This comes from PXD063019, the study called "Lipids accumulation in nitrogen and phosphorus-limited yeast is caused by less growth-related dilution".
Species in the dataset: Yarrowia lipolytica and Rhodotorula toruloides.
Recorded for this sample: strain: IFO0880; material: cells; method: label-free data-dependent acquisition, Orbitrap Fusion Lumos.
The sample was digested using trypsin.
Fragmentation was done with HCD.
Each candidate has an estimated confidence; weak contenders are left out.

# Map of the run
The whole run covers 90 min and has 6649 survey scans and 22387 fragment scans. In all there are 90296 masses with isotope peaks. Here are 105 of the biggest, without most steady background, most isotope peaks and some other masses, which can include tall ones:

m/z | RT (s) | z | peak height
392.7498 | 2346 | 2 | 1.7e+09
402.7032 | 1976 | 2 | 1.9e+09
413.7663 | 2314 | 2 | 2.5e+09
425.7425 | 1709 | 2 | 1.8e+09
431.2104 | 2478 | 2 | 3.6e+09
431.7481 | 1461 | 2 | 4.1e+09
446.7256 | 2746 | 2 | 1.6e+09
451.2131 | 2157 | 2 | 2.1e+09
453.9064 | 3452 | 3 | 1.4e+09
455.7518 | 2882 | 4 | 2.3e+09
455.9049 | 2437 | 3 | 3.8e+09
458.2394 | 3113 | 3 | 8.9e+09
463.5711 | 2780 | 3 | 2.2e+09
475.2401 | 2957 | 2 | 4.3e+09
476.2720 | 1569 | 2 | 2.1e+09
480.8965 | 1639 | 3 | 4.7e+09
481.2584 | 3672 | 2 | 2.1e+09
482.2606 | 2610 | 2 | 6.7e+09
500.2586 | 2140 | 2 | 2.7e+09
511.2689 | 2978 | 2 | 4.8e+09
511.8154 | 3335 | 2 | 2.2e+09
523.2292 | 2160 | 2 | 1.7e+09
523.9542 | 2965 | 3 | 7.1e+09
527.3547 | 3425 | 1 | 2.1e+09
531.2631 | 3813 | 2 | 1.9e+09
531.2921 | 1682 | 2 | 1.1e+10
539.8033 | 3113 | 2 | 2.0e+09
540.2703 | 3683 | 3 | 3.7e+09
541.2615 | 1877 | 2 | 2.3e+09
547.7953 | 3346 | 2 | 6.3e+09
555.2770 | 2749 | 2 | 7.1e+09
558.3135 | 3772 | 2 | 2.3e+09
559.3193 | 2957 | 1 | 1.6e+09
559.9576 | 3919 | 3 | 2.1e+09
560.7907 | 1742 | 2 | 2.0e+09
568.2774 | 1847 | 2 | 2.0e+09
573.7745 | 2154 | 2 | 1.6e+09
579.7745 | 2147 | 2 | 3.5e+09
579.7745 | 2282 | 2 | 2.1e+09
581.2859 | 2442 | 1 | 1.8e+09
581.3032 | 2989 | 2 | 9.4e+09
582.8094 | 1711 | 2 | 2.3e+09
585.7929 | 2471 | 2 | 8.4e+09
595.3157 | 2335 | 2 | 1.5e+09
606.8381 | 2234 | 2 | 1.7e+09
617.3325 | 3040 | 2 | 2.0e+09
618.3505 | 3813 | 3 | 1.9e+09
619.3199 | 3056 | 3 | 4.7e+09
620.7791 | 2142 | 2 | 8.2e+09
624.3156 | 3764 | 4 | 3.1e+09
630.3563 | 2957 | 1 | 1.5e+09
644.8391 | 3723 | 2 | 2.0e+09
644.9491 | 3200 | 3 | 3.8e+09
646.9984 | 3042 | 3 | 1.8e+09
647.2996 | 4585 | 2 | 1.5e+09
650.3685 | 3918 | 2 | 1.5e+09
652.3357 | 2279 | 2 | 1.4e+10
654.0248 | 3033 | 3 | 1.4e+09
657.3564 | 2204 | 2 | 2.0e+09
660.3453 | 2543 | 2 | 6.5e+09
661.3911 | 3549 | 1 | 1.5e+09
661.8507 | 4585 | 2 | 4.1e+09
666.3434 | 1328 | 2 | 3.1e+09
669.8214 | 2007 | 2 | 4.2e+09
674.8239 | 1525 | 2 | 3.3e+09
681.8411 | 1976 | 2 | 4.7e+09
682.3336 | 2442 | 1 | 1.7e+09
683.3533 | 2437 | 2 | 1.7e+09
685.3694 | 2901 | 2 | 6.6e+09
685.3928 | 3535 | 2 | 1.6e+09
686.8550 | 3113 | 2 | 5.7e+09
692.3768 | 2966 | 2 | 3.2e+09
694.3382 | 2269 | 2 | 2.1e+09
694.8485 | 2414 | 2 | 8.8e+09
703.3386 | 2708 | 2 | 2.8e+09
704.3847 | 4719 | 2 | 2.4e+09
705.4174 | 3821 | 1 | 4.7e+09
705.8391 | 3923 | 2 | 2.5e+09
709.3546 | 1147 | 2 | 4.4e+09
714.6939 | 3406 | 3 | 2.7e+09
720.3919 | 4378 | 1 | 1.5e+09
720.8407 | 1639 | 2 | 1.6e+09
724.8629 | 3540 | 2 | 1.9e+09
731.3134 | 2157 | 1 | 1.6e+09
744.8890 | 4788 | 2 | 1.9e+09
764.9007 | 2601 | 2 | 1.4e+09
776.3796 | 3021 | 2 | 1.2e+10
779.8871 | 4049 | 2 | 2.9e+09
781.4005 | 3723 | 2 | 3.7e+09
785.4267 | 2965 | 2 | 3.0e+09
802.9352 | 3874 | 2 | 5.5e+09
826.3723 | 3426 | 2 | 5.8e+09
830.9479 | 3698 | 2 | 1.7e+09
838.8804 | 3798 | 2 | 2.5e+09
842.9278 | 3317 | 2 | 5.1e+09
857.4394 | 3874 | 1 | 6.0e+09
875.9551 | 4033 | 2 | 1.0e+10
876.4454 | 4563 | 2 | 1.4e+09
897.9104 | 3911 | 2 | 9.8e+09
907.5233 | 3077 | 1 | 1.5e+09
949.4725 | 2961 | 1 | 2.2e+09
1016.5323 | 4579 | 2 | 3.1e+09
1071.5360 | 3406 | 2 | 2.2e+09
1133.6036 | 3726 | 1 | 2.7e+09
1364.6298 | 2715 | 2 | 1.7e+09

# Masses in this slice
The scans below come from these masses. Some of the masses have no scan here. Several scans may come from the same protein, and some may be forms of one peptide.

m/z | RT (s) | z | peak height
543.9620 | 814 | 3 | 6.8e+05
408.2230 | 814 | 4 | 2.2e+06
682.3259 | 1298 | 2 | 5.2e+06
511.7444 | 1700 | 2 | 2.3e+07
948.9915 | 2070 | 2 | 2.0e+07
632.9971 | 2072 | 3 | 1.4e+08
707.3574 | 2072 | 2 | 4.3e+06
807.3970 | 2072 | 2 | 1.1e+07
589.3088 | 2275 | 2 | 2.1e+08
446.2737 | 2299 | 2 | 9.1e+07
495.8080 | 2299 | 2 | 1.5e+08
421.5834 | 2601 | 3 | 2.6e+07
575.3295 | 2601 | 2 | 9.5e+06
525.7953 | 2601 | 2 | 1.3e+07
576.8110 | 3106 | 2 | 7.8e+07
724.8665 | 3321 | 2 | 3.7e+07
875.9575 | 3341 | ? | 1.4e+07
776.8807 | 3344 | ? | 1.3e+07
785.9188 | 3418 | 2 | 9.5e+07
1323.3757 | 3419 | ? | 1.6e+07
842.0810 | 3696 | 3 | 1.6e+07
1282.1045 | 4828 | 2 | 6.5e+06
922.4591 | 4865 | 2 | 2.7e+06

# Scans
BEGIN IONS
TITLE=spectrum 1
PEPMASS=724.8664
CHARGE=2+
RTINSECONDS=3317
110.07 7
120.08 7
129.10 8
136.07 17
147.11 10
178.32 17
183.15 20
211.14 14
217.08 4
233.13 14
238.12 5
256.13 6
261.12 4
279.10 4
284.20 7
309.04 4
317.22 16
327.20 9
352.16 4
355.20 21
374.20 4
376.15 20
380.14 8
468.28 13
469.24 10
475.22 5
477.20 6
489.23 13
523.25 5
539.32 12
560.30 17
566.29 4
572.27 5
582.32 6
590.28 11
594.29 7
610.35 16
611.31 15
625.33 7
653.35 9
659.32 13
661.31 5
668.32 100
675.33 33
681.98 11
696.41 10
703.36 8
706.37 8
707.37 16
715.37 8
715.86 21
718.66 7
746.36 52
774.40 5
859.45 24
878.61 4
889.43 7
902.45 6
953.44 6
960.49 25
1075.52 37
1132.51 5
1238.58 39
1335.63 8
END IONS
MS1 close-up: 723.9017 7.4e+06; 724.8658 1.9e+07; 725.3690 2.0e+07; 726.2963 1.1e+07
Potential peptides:
- LPYDTLAN[Deamidated]GADGIK (confidence 99%)
Peak annotations: 129.10: y(1)-H2O | 136.07: immonium Y | 147.11: y(1) | 183.15: a(2) | 211.14: b(2) | 217.08: int. DT | 233.13: int. PY-CO | 261.12: int. PY | 317.22: y(3) | 374.20: b(3) | 376.15: int. PYD | 380.14: int. YDT | 489.23: b(4) | 560.30: y(6) | 572.27: b(5)-H2O | 590.28: b(5) | 659.32: y(13)-H2O++ | 661.31: int. PYDTLA | 668.32: y(13)++ | 675.33: y(7) | 703.36: b(6) | 715.86: p-H2O++ | 746.36: y(8) | 774.40: b(7) | 859.45: y(9) | 889.43: b(8) | 960.49: y(10) | 1075.52: y(11) | 1132.51: b(11) | 1238.58: y(12) | 1335.63: y(13)

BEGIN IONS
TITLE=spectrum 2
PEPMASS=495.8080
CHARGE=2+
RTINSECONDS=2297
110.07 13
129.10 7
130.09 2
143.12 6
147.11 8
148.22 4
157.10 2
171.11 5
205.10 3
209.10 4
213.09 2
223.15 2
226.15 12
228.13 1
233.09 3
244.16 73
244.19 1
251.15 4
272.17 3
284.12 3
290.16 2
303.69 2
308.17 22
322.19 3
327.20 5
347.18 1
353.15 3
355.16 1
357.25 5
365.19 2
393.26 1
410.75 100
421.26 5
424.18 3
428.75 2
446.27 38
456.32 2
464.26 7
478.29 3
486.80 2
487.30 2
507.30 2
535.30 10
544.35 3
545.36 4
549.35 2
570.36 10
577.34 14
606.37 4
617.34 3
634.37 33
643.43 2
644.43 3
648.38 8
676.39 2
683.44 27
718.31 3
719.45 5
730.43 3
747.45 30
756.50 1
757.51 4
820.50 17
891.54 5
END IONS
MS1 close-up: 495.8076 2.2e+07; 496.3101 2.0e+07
Potential peptides:
- VAHLNVLPK (confidence 99%)
Peak annotations: 110.07: immonium H | 129.10: y(1)-H2O | 130.09: y(1)-NH3 | 143.12: a(2) | 147.11: y(1) | 171.11: b(2) | 209.10: int. AH | 223.15: int. HL-CO | 226.15: y(2)-H2O | 228.13: int. LN | 244.16: y(2) | 251.15: int. HL | 290.16: b(3)-H2O | 308.17: b(3) | 322.19: int. AHL | 327.20: int. LNV | 357.25: y(3) | 365.19: int. HLN | 393.26: a(4) | 410.75: y(7)++ | 421.26: b(4) | 446.27: y(8)++ | 456.32: y(4) | 464.26: int. HLNV | 486.80: p-H2O++ | 487.30: p-NH3++ | 507.30: a(5) | 535.30: b(5) | 570.36: y(5) | 606.37: a(6) | 617.34: b(6)-NH3 | 634.37: b(6) | 683.44: y(6) | 719.45: a(7) | 730.43: b(7)-NH3 | 747.45: b(7) | 820.50: y(7) | 891.54: y(8)

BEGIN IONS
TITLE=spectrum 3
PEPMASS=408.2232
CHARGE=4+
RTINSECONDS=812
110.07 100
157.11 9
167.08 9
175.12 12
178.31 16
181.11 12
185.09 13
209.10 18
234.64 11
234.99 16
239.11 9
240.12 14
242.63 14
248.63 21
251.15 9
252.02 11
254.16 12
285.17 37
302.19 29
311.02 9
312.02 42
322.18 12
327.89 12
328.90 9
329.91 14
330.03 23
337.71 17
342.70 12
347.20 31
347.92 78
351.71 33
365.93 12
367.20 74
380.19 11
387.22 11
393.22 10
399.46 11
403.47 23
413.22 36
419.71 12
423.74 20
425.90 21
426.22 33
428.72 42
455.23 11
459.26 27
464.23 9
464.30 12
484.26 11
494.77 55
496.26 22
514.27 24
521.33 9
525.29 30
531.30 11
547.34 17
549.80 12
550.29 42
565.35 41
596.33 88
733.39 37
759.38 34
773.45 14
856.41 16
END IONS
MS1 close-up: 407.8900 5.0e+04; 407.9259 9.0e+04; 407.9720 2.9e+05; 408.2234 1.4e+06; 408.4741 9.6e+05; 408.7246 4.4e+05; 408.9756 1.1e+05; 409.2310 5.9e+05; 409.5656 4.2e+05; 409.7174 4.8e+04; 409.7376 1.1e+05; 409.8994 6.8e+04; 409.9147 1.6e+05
Potential peptides:
- RQQTQAALHAVHNR (confidence 99%)
Peak annotations: 110.07: immonium H | 157.11: y(1)-H2O | 175.12: y(1) | 181.11: int. HA-CO | 209.10: int. HA | 248.63: b(4)-H2O++ | 251.15: int. LH | 285.17: b(2) | 322.18: int. ALH | 367.20: y(6)++ | 393.22: int. AALH | 413.22: b(3) | 423.74: y(7)++ | 426.22: y(3) | 459.26: y(8)++ | 494.77: y(9)++ | 496.26: b(4)-H2O | 514.27: b(4) | 525.29: y(4) | 550.29: y(10)-NH3++ | 596.33: y(5) | 733.39: y(6)

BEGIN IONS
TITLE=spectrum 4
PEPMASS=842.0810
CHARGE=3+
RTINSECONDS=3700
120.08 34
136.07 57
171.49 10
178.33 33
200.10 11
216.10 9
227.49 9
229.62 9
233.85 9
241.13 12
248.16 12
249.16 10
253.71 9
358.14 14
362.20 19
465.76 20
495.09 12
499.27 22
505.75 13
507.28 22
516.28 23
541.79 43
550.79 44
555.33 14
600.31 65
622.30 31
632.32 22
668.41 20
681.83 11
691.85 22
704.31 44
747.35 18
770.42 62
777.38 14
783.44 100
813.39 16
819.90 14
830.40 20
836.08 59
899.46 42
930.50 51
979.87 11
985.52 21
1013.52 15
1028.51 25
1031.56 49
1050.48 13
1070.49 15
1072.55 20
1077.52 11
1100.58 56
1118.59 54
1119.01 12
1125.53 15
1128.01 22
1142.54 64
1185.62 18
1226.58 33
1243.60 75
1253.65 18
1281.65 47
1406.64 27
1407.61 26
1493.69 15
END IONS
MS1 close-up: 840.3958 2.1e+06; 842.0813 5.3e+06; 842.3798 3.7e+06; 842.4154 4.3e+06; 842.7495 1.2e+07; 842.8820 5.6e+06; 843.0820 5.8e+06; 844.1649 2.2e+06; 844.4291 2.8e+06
Potential peptides:
- TRLPSIDFTSYTNEEGITHNTK (confidence 99%)
Peak annotations: 120.08: immonium F | 136.07: immonium Y | 216.10: int. TN | 241.13: b(2)-NH3 | 248.16: y(2) | 362.20: y(3) | 465.76: b(8)++ | 499.27: y(4) | 505.75: y(9)-H2O++ | 507.28: b(9)-H2O++ | 516.28: b(9)++ | 550.79: b(10)-H2O++ | 555.33: b(5) | 600.31: y(5) | 622.30: y(11)++ | 632.32: b(11)-H2O++ | 668.41: b(6) | 691.85: b(12)++ | 747.35: y(13)++ | 770.42: y(7) | 783.44: b(7) | 813.39: b(14)++ | 836.08: p-H2O+++ | 899.46: y(8) | 930.50: b(8) | 1028.51: y(9) | 1031.56: b(9) | 1077.52: y(19)++ | 1100.58: b(10)-H2O | 1118.59: b(10) | 1125.53: y(10)-NH3 | 1142.54: y(10) | 1226.58: y(11)-NH3 | 1243.60: y(11) | 1253.65: a(11) | 1281.65: b(11) | 1493.69: y(13)

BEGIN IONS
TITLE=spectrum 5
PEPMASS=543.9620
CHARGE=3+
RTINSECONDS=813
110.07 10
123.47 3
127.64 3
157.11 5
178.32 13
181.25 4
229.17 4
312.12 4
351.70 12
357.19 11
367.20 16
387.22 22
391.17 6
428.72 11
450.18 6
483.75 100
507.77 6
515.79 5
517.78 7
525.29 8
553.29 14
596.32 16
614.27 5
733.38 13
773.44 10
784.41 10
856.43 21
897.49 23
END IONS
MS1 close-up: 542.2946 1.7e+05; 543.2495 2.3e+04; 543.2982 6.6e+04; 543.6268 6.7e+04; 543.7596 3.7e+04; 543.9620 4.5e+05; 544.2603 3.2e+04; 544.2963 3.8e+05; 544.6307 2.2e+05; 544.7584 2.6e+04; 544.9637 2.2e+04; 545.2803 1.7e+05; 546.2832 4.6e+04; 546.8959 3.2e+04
Same neutral mass as scan 3, at another charge and at about the same time. Shared peaks include scan 3's y(4), y(5), y(6) and y(6)++.
Potential peptides:
- RQQTQAALHAVHNR (confidence 90%)
Peak annotations: 110.07: immonium H | 157.11: y(1)-H2O | 357.19: b(6)++ | 367.20: y(6)++ | 517.78: b(9)++ | 525.29: y(4) | 553.29: b(10)++ | 596.32: y(5) | 733.38: y(6) | 784.41: b(7) | 897.49: b(8)

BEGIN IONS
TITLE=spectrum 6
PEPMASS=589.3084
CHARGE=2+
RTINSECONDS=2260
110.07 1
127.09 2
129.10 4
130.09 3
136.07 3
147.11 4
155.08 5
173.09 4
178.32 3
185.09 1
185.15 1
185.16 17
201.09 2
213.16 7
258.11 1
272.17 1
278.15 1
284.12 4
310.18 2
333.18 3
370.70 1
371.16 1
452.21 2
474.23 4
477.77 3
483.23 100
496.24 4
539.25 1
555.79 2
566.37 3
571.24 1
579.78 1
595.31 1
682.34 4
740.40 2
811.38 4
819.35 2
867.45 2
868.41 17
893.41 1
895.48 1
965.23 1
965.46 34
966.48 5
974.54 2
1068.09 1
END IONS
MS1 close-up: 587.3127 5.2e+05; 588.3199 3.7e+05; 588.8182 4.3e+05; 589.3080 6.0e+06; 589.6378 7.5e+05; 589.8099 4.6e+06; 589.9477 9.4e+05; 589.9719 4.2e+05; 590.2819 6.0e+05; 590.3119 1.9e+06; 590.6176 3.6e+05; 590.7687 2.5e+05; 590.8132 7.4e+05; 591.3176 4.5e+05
Potential peptides:
- LVPGESVYGEK (confidence 99%)
Peak annotations: 127.09: int. PG-CO | 129.10: y(1)-H2O | 130.09: y(1)-NH3 | 136.07: immonium Y | 147.11: y(1) | 155.08: int. PG | 185.16: a(2) | 213.16: b(2) | 284.12: int. PGE | 333.18: y(3) | 371.16: int. PGES | 474.23: y(9)-H2O++ | 483.23: y(9)++ | 496.24: y(4) | 595.31: y(5) | 682.34: y(6) | 811.38: y(7) | 868.41: y(8) | 965.46: y(9)

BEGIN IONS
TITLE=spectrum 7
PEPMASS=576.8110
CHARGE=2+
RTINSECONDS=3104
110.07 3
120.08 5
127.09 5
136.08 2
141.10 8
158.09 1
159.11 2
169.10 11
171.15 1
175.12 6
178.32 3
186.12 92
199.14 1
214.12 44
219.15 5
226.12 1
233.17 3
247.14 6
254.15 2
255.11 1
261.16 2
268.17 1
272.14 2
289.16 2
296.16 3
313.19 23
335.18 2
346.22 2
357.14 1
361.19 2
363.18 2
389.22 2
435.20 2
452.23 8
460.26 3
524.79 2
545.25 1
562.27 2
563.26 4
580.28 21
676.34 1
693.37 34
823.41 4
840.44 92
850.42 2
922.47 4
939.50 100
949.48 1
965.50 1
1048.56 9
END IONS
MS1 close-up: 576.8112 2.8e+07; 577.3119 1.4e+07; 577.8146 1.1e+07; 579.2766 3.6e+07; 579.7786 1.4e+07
Potential peptides:
- NVVFIQYNR (confidence 99%)
Peak annotations: 120.08: immonium F | 136.08: immonium Y | 158.09: y(1)-NH3 | 171.15: int. VV-CO | 175.12: y(1) | 186.12: a(2) | 199.14: int. VV | 214.12: b(2) | 219.15: int. VF-CO | 233.17: int. FI-CO | 247.14: int. VF | 261.16: int. FI | 272.14: y(2)-NH3 | 289.16: y(2) | 296.16: b(3)-NH3 | 313.19: b(3) | 389.22: int. FIQ | 435.20: y(3)-NH3 | 452.23: y(3) | 460.26: b(4) | 562.27: y(4)-H2O | 563.26: y(4)-NH3 | 580.28: y(4) | 676.34: y(5)-NH3 | 693.37: y(5) | 823.41: y(6)-NH3 | 840.44: y(6) | 922.47: y(7)-NH3 | 939.50: y(7)

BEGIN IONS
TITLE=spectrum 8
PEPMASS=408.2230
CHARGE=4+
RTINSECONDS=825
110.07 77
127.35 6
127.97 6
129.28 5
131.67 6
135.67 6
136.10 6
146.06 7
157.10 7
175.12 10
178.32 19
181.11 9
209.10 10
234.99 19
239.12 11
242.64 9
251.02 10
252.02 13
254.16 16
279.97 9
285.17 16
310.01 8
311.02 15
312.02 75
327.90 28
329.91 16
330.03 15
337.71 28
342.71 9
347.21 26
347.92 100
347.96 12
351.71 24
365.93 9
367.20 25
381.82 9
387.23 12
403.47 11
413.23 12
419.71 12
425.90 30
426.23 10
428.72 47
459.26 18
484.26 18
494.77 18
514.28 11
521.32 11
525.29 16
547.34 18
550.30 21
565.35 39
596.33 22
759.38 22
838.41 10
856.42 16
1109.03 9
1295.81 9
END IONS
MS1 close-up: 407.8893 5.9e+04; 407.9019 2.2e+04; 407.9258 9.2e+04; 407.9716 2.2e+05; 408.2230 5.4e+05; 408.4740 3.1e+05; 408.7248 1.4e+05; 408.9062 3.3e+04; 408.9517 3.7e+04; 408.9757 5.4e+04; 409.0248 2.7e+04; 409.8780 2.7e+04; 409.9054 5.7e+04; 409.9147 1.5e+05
The same precursor as scan 3 and at about the same time. Recurring here: scan 3's b(4), y(1), y(3), y(4), y(5), y(6)++, y(8)++ and y(9)++.
Potential peptides:
- RQQTQAALHAVHNR (confidence 99%)
Peak annotations: 110.07: immonium H | 175.12: y(1) | 285.17: b(2) | 367.20: y(6)++ | 413.23: b(3) | 426.23: y(3) | 459.26: y(8)++ | 494.77: y(9)++ | 514.28: b(4) | 525.29: y(4) | 550.30: y(10)-NH3++ | 596.33: y(5)

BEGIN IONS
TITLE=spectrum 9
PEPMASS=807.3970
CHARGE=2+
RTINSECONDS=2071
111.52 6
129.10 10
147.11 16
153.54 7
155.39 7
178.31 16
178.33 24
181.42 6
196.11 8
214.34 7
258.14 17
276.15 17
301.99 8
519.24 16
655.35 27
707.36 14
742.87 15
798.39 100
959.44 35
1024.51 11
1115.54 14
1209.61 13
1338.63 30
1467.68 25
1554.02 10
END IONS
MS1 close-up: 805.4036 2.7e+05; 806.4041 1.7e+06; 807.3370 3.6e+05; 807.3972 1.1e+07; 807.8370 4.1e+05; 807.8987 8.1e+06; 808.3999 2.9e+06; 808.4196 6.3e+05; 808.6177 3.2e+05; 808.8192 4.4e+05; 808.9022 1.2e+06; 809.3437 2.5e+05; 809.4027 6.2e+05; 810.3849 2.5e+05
Potential peptides:
- EAGAAVRPGTNAGGEEK (confidence 99%)
Peak annotations: 129.10: y(1)-H2O | 147.11: y(1) | 258.14: y(2)-H2O | 276.15: y(2) | 519.24: y(5) | 655.35: b(7) | 707.36: y(15)++ | 742.87: y(16)++ | 798.39: p-H2O++ | 959.44: y(10) | 1024.51: b(11) | 1115.54: y(11) | 1338.63: b(15) | 1467.68: b(16)

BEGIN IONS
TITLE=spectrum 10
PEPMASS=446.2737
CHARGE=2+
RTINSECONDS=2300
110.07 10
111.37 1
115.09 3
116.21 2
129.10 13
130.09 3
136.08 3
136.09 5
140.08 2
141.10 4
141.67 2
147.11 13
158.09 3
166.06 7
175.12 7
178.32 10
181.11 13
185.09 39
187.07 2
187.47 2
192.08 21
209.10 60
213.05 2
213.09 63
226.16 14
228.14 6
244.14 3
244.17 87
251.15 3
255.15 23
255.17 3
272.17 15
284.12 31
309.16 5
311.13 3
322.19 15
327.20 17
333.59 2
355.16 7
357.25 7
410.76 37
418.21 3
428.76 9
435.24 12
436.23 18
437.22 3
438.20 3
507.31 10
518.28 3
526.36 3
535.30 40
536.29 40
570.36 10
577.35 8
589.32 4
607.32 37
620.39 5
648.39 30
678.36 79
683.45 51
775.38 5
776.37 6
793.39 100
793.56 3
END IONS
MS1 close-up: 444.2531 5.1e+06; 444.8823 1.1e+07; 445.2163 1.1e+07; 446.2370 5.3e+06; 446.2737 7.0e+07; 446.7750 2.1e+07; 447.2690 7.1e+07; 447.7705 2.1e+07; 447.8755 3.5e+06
Compared with scan 2, the neutral mass is about 99.07 Da lighter. The two peak together, so the shorter may have broken off the longer in the ion source. Recurring here: that scan's y(1), y(2), y(3), y(5), y(6) and y(7)++. Moved by the same mass: scan 2's b(3) to 209.10 (b(2) here), b(4) to 322.19 (b(3) here), b(5) to 436.23 (b(4) here), b(6) to 535.30 (b(5) here), b(7) to 648.39 (b(6) here).
Potential peptides:
- AHLNVLPK (confidence 99%)
Peak annotations: 110.07: immonium H | 129.10: y(1)-H2O | 130.09: y(1)-NH3 | 147.11: y(1) | 181.11: a(2) | 209.10: b(2) | 226.16: y(2)-H2O | 244.17: y(2) | 322.19: b(3) | 327.20: int. LNV | 357.25: y(3) | 410.76: y(7)++ | 436.23: b(4) | 507.31: a(5) | 518.28: b(5)-NH3 | 535.30: b(5) | 570.36: y(5) | 620.39: a(6) | 648.39: b(6) | 683.45: y(6)

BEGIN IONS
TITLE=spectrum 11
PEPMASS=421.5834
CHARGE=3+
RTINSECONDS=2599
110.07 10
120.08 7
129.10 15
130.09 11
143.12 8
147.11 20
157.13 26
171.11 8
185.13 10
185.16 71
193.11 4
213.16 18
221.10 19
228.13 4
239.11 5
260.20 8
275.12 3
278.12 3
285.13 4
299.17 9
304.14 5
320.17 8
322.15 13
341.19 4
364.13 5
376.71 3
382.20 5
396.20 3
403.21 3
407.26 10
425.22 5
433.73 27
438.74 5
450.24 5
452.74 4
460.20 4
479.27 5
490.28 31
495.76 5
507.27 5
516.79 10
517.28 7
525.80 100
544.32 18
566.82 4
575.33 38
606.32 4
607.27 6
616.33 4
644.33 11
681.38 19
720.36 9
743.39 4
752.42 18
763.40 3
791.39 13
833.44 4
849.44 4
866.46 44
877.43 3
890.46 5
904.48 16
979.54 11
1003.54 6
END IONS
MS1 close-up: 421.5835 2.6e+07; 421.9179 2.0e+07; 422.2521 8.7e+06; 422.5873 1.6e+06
Potential peptides:
- IVALNAHHFLK (confidence 99%)
Peak annotations: 110.07: immonium H | 120.08: immonium F | 129.10: y(1)-H2O | 130.09: y(1)-NH3 | 143.12: int. VA-CO | 147.11: y(1) | 157.13: int. AL-CO | 171.11: int. VA | 185.13: int. AL | 185.16: a(2) | 213.16: b(2) | 228.13: int. LN | 260.20: y(2) | 275.12: int. HH | 285.13: int. HF | 299.17: int. ALN | 341.19: y(5)++ | 376.71: y(6)++ | 407.26: y(3) | 425.22: y(7)-NH3++ | 433.73: y(7)++ | 460.20: int. NAHH | 490.28: y(8)++ | 517.28: y(9)-NH3++ | 525.80: y(9)++ | 544.32: y(4) | 566.82: y(10)-NH3++ | 575.33: y(10)++ | 681.38: y(5) | 752.42: y(6) | 849.44: y(7)-NH3 | 866.46: y(7) | 979.54: y(8) | 1003.54: b(9)

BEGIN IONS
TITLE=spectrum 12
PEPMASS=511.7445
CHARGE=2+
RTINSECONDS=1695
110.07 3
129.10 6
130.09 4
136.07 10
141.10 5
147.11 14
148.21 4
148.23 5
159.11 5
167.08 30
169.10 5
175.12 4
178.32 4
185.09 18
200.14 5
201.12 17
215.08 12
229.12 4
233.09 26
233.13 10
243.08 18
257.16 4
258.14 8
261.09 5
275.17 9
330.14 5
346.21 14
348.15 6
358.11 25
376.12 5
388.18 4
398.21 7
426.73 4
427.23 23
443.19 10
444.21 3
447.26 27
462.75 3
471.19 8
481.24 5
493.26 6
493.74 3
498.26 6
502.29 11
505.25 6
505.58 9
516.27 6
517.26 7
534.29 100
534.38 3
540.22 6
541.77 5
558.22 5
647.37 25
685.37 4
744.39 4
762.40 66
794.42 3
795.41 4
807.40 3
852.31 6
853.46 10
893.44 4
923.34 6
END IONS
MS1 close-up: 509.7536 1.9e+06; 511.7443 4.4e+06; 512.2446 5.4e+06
Potential peptides:
- EMDLSTAQK (confidence 99%)
Peak annotations: 129.10: y(1)-H2O | 130.09: y(1)-NH3 | 147.11: y(1) | 201.12: int. LS | 229.12: int. DL | 233.09: a(2) | 243.08: b(2)-H2O | 257.16: y(2)-H2O | 258.14: y(2)-NH3 | 261.09: b(2) | 275.17: y(2) | 346.21: y(3) | 358.11: b(3)-H2O | 376.12: b(3) | 388.18: int. STAQ | 447.26: y(4) | 471.19: b(4)-H2O | 516.27: y(5)-H2O | 517.26: y(5)-NH3 | 534.29: y(5) | 558.22: b(5)-H2O | 647.37: y(6) | 744.39: y(7)-H2O | 762.40: y(7) | 893.44: y(8)

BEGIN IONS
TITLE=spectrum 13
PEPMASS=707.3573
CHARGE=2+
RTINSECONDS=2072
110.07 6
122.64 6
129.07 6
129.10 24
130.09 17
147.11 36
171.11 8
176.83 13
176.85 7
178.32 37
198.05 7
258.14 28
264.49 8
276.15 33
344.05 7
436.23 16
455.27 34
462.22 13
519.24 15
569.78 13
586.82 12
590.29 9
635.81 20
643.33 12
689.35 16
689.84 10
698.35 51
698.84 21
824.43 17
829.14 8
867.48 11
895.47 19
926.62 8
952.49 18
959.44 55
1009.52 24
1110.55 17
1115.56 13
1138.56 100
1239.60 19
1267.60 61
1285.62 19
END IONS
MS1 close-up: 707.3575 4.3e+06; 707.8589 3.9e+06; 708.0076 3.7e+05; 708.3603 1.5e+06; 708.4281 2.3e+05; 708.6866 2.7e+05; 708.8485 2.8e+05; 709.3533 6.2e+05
Compared with scan 9, the neutral mass is about 200.08 Da lighter. The two peak together, so the shorter may have broken off the longer in the ion source. The peaks in common include scan 9's y(1), y(2), y(5) and y(10). Moved by the same mass: scan 9's b(7) to 455.27 (b(5) here), b(11) to 824.43 (b(9) here), b(15) to 1138.56 (b(13) here), b(16) to 1267.60 (b(14) here).
Potential peptides:
- GAAVRPGTNAGGEEK (confidence 99%)
Peak annotations: 129.07: b(2) | 129.10: y(1)-H2O | 130.09: y(1)-NH3 | 147.11: y(1) | 171.11: int. AV | 258.14: y(2)-H2O | 276.15: y(2) | 455.27: b(5) | 462.22: y(4) | 519.24: y(5) | 569.78: b(13)++ | 643.33: y(13)++ | 698.35: p-H2O++ | 698.84: p-NH3++ | 824.43: b(9) | 867.48: a(10) | 895.47: b(10) | 952.49: b(11) | 959.44: y(10) | 1009.52: b(12) | 1138.56: b(13) | 1239.60: a(14) | 1267.60: b(14)

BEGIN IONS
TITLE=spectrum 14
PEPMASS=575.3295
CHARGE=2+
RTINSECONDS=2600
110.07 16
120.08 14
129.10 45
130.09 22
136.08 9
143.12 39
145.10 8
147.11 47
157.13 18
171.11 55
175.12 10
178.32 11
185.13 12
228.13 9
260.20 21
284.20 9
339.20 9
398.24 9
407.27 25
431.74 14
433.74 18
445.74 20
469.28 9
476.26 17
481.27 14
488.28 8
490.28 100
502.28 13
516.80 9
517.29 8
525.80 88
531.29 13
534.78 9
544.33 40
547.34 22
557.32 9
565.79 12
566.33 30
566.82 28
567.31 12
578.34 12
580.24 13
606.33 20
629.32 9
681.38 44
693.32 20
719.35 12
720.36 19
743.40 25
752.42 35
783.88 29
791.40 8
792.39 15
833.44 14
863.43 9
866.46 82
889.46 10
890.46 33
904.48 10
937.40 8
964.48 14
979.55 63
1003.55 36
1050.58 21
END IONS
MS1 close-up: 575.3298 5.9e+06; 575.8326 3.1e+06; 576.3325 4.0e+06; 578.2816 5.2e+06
Against scan 11, this peptide measures about 113.08 Da lighter. The two peak together, so the shorter may have broken off the longer in the ion source. The peaks in common include scan 11's y(4), y(5), y(6), y(7), y(7)++, y(8), y(8)++ and y(9)++. Shifted by that mass: scan 11's b(9) to 890.46 (b(8) here).
Potential peptides:
- VALNAHHFLK (confidence 99%)
Peak annotations: 110.07: immonium H | 120.08: immonium F | 129.10: y(1)-H2O | 130.09: y(1)-NH3 | 143.12: a(2) | 147.11: y(1) | 157.13: int. AL-CO | 171.11: b(2) | 185.13: int. AL | 228.13: int. LN | 260.20: y(2) | 284.20: b(3) | 398.24: b(4) | 407.27: y(3) | 433.74: y(7)++ | 445.74: b(8)++ | 469.28: b(5) | 490.28: y(8)++ | 502.28: b(9)++ | 517.29: y(9)-NH3++ | 525.80: y(9)++ | 544.33: y(4) | 566.33: p-H2O++ | 566.82: p-NH3++ | 578.34: a(6) | 606.33: b(6) | 681.38: y(5) | 743.40: b(7) | 752.42: y(6) | 866.46: y(7) | 890.46: b(8) | 979.55: y(8) | 1003.55: b(9) | 1050.58: y(9)

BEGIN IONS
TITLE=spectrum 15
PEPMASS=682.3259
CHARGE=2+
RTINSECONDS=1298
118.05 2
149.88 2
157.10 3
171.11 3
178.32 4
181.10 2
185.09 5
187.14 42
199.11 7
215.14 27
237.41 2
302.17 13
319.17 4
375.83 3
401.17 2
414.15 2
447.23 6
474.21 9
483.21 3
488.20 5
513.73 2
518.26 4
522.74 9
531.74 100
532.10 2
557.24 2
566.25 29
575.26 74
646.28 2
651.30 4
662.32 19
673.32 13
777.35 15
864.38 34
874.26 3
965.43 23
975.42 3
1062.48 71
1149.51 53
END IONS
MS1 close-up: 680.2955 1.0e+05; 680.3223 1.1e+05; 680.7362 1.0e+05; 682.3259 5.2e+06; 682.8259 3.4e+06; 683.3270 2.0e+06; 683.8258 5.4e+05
Potential peptides:
- TLSPTSDSGAGAGSR (confidence 99%)
Peak annotations: 157.10: int. SP-CO | 171.11: int. PT-CO | 181.10: int. PT-H2O | 185.09: int. SP | 187.14: a(2) | 199.11: int. PT | 215.14: b(2) | 302.17: b(3) | 319.17: y(3) | 401.17: int. PTSD | 447.23: y(5) | 474.21: y(11)-H2O++ | 483.21: y(11)++ | 488.20: int. PTSDS | 518.26: y(6) | 522.74: y(12)-H2O++ | 531.74: y(12)++ | 566.25: y(13)-H2O++ | 575.26: y(13)++ | 662.32: y(8) | 673.32: p-H2O++ | 777.35: y(9) | 864.38: y(10) | 965.43: y(11) | 1062.48: y(12) | 1149.51: y(13)

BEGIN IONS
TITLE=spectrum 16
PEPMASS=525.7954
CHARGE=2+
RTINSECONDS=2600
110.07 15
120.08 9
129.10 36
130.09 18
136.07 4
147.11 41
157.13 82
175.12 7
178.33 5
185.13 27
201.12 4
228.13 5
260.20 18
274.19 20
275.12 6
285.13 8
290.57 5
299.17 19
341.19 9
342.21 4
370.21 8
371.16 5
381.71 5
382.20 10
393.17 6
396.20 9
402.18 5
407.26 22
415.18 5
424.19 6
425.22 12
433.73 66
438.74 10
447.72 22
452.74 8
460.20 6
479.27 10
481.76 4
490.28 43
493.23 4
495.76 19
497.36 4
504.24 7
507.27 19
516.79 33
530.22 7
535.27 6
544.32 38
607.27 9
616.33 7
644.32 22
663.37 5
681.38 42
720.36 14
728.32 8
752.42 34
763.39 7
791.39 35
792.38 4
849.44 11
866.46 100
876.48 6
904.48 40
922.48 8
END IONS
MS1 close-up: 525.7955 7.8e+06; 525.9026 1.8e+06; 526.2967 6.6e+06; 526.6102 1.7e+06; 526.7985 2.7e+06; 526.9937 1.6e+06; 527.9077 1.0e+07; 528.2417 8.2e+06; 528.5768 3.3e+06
Relative to scan 14, the neutral mass is about 99.07 Da lighter. The two peak together, so the shorter may have broken off the longer in the ion source. The peaks in common include scan 14's y(2), y(3), y(4), y(5), y(6), y(7), y(7)++ and y(8)++. Shifted by that mass: that scan's b(3) to 185.13 (b(2) here), b(4) to 299.17 (b(3) here), b(5) to 370.21 (b(4) here), b(6) to 507.27 (b(5) here), b(7) to 644.32 (b(6) here).
Potential peptides:
- ALNAHHFLK (confidence 99%)
Peak annotations: 110.07: immonium H | 120.08: immonium F | 129.10: y(1)-H2O | 130.09: y(1)-NH3 | 147.11: y(1) | 157.13: a(2) | 185.13: b(2) | 228.13: int. LN | 260.20: y(2) | 275.12: int. HH | 285.13: int. HF | 299.17: b(3) | 341.19: y(5)++ | 342.21: a(4) | 370.21: b(4) | 396.20: b(7)++ | 407.26: y(3) | 425.22: y(7)-NH3++ | 433.73: y(7)++ | 452.74: b(8)++ | 460.20: int. NAHH | 479.27: a(5) | 481.76: y(8)-NH3++ | 490.28: y(8)++ | 493.23: int. AHHF | 507.27: b(5) | 516.79: p-H2O++ | 535.27: int. HHFL | 544.32: y(4) | 616.33: a(6) | 644.32: b(6) | 681.38: y(5) | 752.42: y(6) | 763.39: a(7) | 791.39: b(7) | 849.44: y(7)-NH3 | 866.46: y(7) | 876.48: a(8) | 904.48: b(8)

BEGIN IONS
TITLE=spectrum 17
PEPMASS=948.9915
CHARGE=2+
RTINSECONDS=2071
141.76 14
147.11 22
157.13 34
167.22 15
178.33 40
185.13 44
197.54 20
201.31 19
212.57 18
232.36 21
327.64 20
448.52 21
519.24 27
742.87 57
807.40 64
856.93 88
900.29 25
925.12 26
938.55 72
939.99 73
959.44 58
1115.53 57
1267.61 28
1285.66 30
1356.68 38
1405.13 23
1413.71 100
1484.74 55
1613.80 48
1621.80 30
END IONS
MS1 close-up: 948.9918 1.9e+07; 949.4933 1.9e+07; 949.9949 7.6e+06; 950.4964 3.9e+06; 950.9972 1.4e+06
Relative to scan 9, the neutral mass is about 283.19 Da heavier. Recurring here: scan 9's y(1), y(5), y(10), y(11) and y(16)++. Shifted by that mass: scan 9's b(7) to 938.55 (b(10) here), b(15) to 1621.80 (b(18) here).
Potential peptides:
- ALVEAGAAVRPGTNAGGEEK (confidence 99%)
Peak annotations: 147.11: y(1) | 157.13: a(2) | 185.13: b(2) | 519.24: y(5) | 742.87: y(16)++ | 807.40: y(17)++ | 856.93: y(18)++ | 938.55: b(10) | 939.99: p-H2O++ | 959.44: y(10) | 1115.53: y(11) | 1285.66: y(13) | 1356.68: y(14) | 1413.71: y(15) | 1484.74: y(16) | 1613.80: y(17) | 1621.80: b(18)

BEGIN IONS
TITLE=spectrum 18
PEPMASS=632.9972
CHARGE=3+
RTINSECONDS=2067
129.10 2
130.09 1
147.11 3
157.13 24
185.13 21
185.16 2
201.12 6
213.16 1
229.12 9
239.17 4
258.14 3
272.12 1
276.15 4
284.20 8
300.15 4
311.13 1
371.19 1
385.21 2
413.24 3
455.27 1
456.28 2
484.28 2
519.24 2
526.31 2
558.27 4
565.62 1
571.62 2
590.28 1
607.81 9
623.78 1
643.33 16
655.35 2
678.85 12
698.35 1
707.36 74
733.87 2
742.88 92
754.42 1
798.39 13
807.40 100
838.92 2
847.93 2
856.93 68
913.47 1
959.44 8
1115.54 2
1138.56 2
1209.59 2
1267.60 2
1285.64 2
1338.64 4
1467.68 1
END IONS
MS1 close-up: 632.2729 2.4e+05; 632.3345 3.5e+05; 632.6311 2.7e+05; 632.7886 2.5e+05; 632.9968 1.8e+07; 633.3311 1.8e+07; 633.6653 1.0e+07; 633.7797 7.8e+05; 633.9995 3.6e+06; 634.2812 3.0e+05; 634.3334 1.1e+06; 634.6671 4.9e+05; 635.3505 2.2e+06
The same neutral mass as scan 17, in a different charge state and at about the same time. The peaks in common include that scan's y(1), y(5), y(10), y(11), y(13), y(16)++, y(17)++ and y(18)++.
Potential peptides:
- ALVEAGAAVRPGTNAGGEEK (confidence 99%)
Peak annotations: 129.10: y(1)-H2O | 130.09: y(1)-NH3 | 147.11: y(1) | 157.13: a(2) | 185.13: b(2) | 185.16: int. LV-CO | 201.12: int. VE-CO | 213.16: int. LV | 229.12: int. VE | 258.14: y(2)-H2O | 276.15: y(2) | 284.20: b(3) | 300.15: int. VEA | 413.24: b(4) | 456.28: a(5) | 484.28: b(5) | 519.24: y(5) | 558.27: y(11)++ | 571.62: y(18)+++ | 590.28: y(6) | 607.81: y(12)++ | 643.33: y(13)++ | 678.85: y(14)++ | 698.35: y(15)-H2O++ | 707.36: y(15)++ | 733.87: y(16)-H2O++ | 742.88: y(16)++ | 798.39: y(17)-H2O++ | 807.40: y(17)++ | 847.93: y(18)-H2O++ | 856.93: y(18)++ | 913.47: y(19)++ | 959.44: y(10) | 1115.54: y(11) | 1285.64: y(13)

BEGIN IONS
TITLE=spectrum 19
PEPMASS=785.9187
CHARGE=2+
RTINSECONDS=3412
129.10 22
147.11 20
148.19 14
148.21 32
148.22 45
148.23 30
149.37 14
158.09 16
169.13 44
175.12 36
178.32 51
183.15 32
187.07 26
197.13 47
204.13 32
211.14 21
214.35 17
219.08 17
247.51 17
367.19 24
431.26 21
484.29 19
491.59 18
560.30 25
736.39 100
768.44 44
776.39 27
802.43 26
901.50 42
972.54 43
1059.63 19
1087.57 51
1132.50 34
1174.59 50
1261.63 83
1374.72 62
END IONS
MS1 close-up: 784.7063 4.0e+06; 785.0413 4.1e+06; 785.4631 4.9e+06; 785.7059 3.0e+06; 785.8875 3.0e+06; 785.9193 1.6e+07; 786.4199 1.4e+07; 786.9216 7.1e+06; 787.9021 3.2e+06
Potential peptides: none found

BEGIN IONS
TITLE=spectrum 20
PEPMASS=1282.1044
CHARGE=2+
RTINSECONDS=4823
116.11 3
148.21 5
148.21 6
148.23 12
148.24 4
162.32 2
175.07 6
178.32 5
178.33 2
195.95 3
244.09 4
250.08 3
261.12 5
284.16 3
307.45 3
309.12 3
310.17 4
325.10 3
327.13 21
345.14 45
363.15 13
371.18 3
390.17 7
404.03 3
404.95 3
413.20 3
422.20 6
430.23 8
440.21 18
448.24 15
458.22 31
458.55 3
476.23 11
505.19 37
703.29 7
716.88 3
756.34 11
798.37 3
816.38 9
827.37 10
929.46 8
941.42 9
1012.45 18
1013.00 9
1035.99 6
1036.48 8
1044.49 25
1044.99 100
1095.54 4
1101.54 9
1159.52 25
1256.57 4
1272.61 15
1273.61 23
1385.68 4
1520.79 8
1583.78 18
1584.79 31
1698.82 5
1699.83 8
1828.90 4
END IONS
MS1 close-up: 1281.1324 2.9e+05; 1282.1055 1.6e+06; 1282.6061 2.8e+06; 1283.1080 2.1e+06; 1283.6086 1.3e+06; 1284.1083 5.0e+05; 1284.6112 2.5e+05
Potential peptides:
- SSSTIPYEDPTLLFANAGM[Oxidation]NQYK (confidence 99%)
Peak annotations: 175.07: b(2) | 244.09: b(3)-H2O | 261.12: int. PY | 310.17: y(2) | 345.14: b(4)-H2O | 363.15: b(4) | 390.17: int. PYE | 448.24: a(5) | 458.22: b(5)-H2O | 476.23: b(5) | 505.19: int. PYED | 703.29: int. PYEDPT | 756.34: y(6) | 827.37: y(7) | 941.42: y(8) | 1012.45: y(9) | 1035.99: y(18)-NH3++ | 1044.49: y(18)++ | 1159.52: y(10) | 1272.61: y(11) | 1273.61: p-NH3++ | 1385.68: y(12) | 1583.78: y(14) | 1584.79: y(14) 13C | 1698.82: y(15) | 1699.83: y(15) 13C

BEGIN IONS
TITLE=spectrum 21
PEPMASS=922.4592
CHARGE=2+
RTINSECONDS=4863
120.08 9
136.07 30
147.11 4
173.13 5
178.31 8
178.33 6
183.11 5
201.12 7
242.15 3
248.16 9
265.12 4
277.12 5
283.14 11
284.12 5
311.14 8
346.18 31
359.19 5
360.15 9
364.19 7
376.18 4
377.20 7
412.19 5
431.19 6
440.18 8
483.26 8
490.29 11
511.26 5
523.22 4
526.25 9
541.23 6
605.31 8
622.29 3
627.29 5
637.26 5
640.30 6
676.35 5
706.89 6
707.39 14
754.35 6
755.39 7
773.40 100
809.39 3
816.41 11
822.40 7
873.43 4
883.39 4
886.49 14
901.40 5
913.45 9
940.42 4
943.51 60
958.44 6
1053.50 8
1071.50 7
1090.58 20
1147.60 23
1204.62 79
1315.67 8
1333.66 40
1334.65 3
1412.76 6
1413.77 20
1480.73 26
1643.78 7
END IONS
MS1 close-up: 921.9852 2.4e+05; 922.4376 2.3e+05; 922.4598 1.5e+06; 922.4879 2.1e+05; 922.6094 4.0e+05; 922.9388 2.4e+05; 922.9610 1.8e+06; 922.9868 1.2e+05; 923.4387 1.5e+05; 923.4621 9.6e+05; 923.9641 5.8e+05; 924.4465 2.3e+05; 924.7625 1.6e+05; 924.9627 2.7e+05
Potential peptides:
- VTYFEGGFGLPADLETK (confidence 99%)
Peak annotations: 120.08: immonium F | 136.07: immonium Y | 147.11: y(1) | 173.13: a(2) | 183.11: b(2)-H2O | 201.12: b(2) | 248.16: y(2) | 265.12: int. TY | 277.12: int. FE | 283.14: int. YF-CO | 284.12: int. PAD | 311.14: int. YF | 346.18: b(3)-H2O | 359.19: y(3)-H2O | 364.19: b(3) | 377.20: y(3) | 412.19: int. TYF | 440.18: int. YFE | 483.26: a(4) | 490.29: y(4) | 511.26: b(4) | 526.25: int. PADLE | 541.23: int. TYFE | 605.31: y(5) | 622.29: b(5)-H2O | 640.30: b(5) | 676.35: y(6) | 754.35: b(7) | 755.39: y(7)-H2O | 773.40: y(7) | 822.40: y(15)++ | 883.39: b(8)-H2O | 886.49: y(8) | 901.40: b(8) | 913.45: p-H2O++ | 940.42: b(9)-H2O | 943.51: y(9) | 958.44: b(9) | 1053.50: b(10)-H2O | 1071.50: b(10) | 1090.58: y(10) | 1147.60: y(11) | 1204.62: y(12) | 1315.67: y(13)-H2O | 1333.66: y(13) | 1480.73: y(14) | 1643.78: y(15)

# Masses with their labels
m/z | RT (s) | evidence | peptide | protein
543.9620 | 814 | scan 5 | RQQTQAALHAVHNR | Serine/threonine-protein phosphatase (A0A061B287)
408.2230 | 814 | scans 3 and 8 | RQQTQAALHAVHNR | Serine/threonine-protein phosphatase (A0A061B287)
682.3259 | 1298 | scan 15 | TLSPTSDSGAGAGSR | RNA binding protein (A0A2T0AGK1)
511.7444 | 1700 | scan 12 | EMDLSTAQK | Alanine--tRNA ligase (A0A0K3C8S3)
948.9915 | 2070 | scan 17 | ALVEAGAAVRPGTNAGGEEK | RNA binding protein (A0A2T0AGK1)
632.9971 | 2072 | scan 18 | ALVEAGAAVRPGTNAGGEEK | RNA binding protein (A0A2T0AGK1)
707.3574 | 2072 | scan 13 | GAAVRPGTNAGGEEK | RNA binding protein (A0A2T0AGK1)
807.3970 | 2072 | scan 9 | EAGAAVRPGTNAGGEEK | RNA binding protein (A0A2T0AGK1)
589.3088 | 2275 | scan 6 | LVPGESVYGEK | rRNA 2'-O-methyltransferase fibrillarin (A0A0K3CCA4)
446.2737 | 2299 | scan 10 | AHLNVLPK | Alanine--tRNA ligase (A0A0K3C8S3)
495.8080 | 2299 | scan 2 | VAHLNVLPK | Alanine--tRNA ligase (A0A0K3C8S3)
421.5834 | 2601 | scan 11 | IVALNAHHFLK | rRNA 2'-O-methyltransferase fibrillarin (A0A0K3CCA4)
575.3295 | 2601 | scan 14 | VALNAHHFLK | rRNA 2'-O-methyltransferase fibrillarin (A0A0K3CCA4)
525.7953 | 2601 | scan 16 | ALNAHHFLK | rRNA 2'-O-methyltransferase fibrillarin (A0A0K3CCA4)
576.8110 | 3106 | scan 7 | NVVFIQYNR | Alanine--tRNA ligase (A0A0K3C8S3)
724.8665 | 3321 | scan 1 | LPYDTLAN[Deamidated]GADGIK | Serine/threonine-protein phosphatase (A0A061B287)
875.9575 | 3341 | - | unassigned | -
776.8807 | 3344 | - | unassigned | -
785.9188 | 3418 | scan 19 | unassigned | -
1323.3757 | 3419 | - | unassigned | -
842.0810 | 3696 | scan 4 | TRLPSIDFTSYTNEEGITHNTK | Serine/threonine-protein phosphatase (A0A061B287)
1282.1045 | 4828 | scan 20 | SSSTIPYEDPTLLFANAGM[Oxidation]NQYK | Alanine--tRNA ligase (A0A0K3C8S3)
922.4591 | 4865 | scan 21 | VTYFEGGFGLPADLETK | Alanine--tRNA ligase (A0A0K3C8S3)

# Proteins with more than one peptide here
- Scans 1, 3, 4, 5 and 8: 3 peptides of Serine/threonine-protein phosphatase (RHTO0S_06e06348g, A0A061B287). These scans cover residues 9-22, 24-45 and 482-495 of its 692 residues.
- Scans 2, 7, 10, 12, 20 and 21: 6 peptides of Alanine--tRNA ligase (FGENESH: predicted gene_2.62, A0A0K3C8S3). These scans cover residues 35-57, 142-158, 221-229, 672-680 and 894-902 of its 957 residues.
- Scans 6, 11, 14 and 16: 4 peptides of rRNA 2'-O-methyltransferase fibrillarin (FGENESH: predicted gene_4.175, A0A0K3CCA4). These scans cover residues 120-130 and 261-271 of its 335 residues.
- Scans 9, 13, 15, 17 and 18: 4 peptides of RNA binding protein (AAT19DRAFT_12557, A0A2T0AGK1). These scans cover residues 461-475 and 637-656 of its 1041 residues.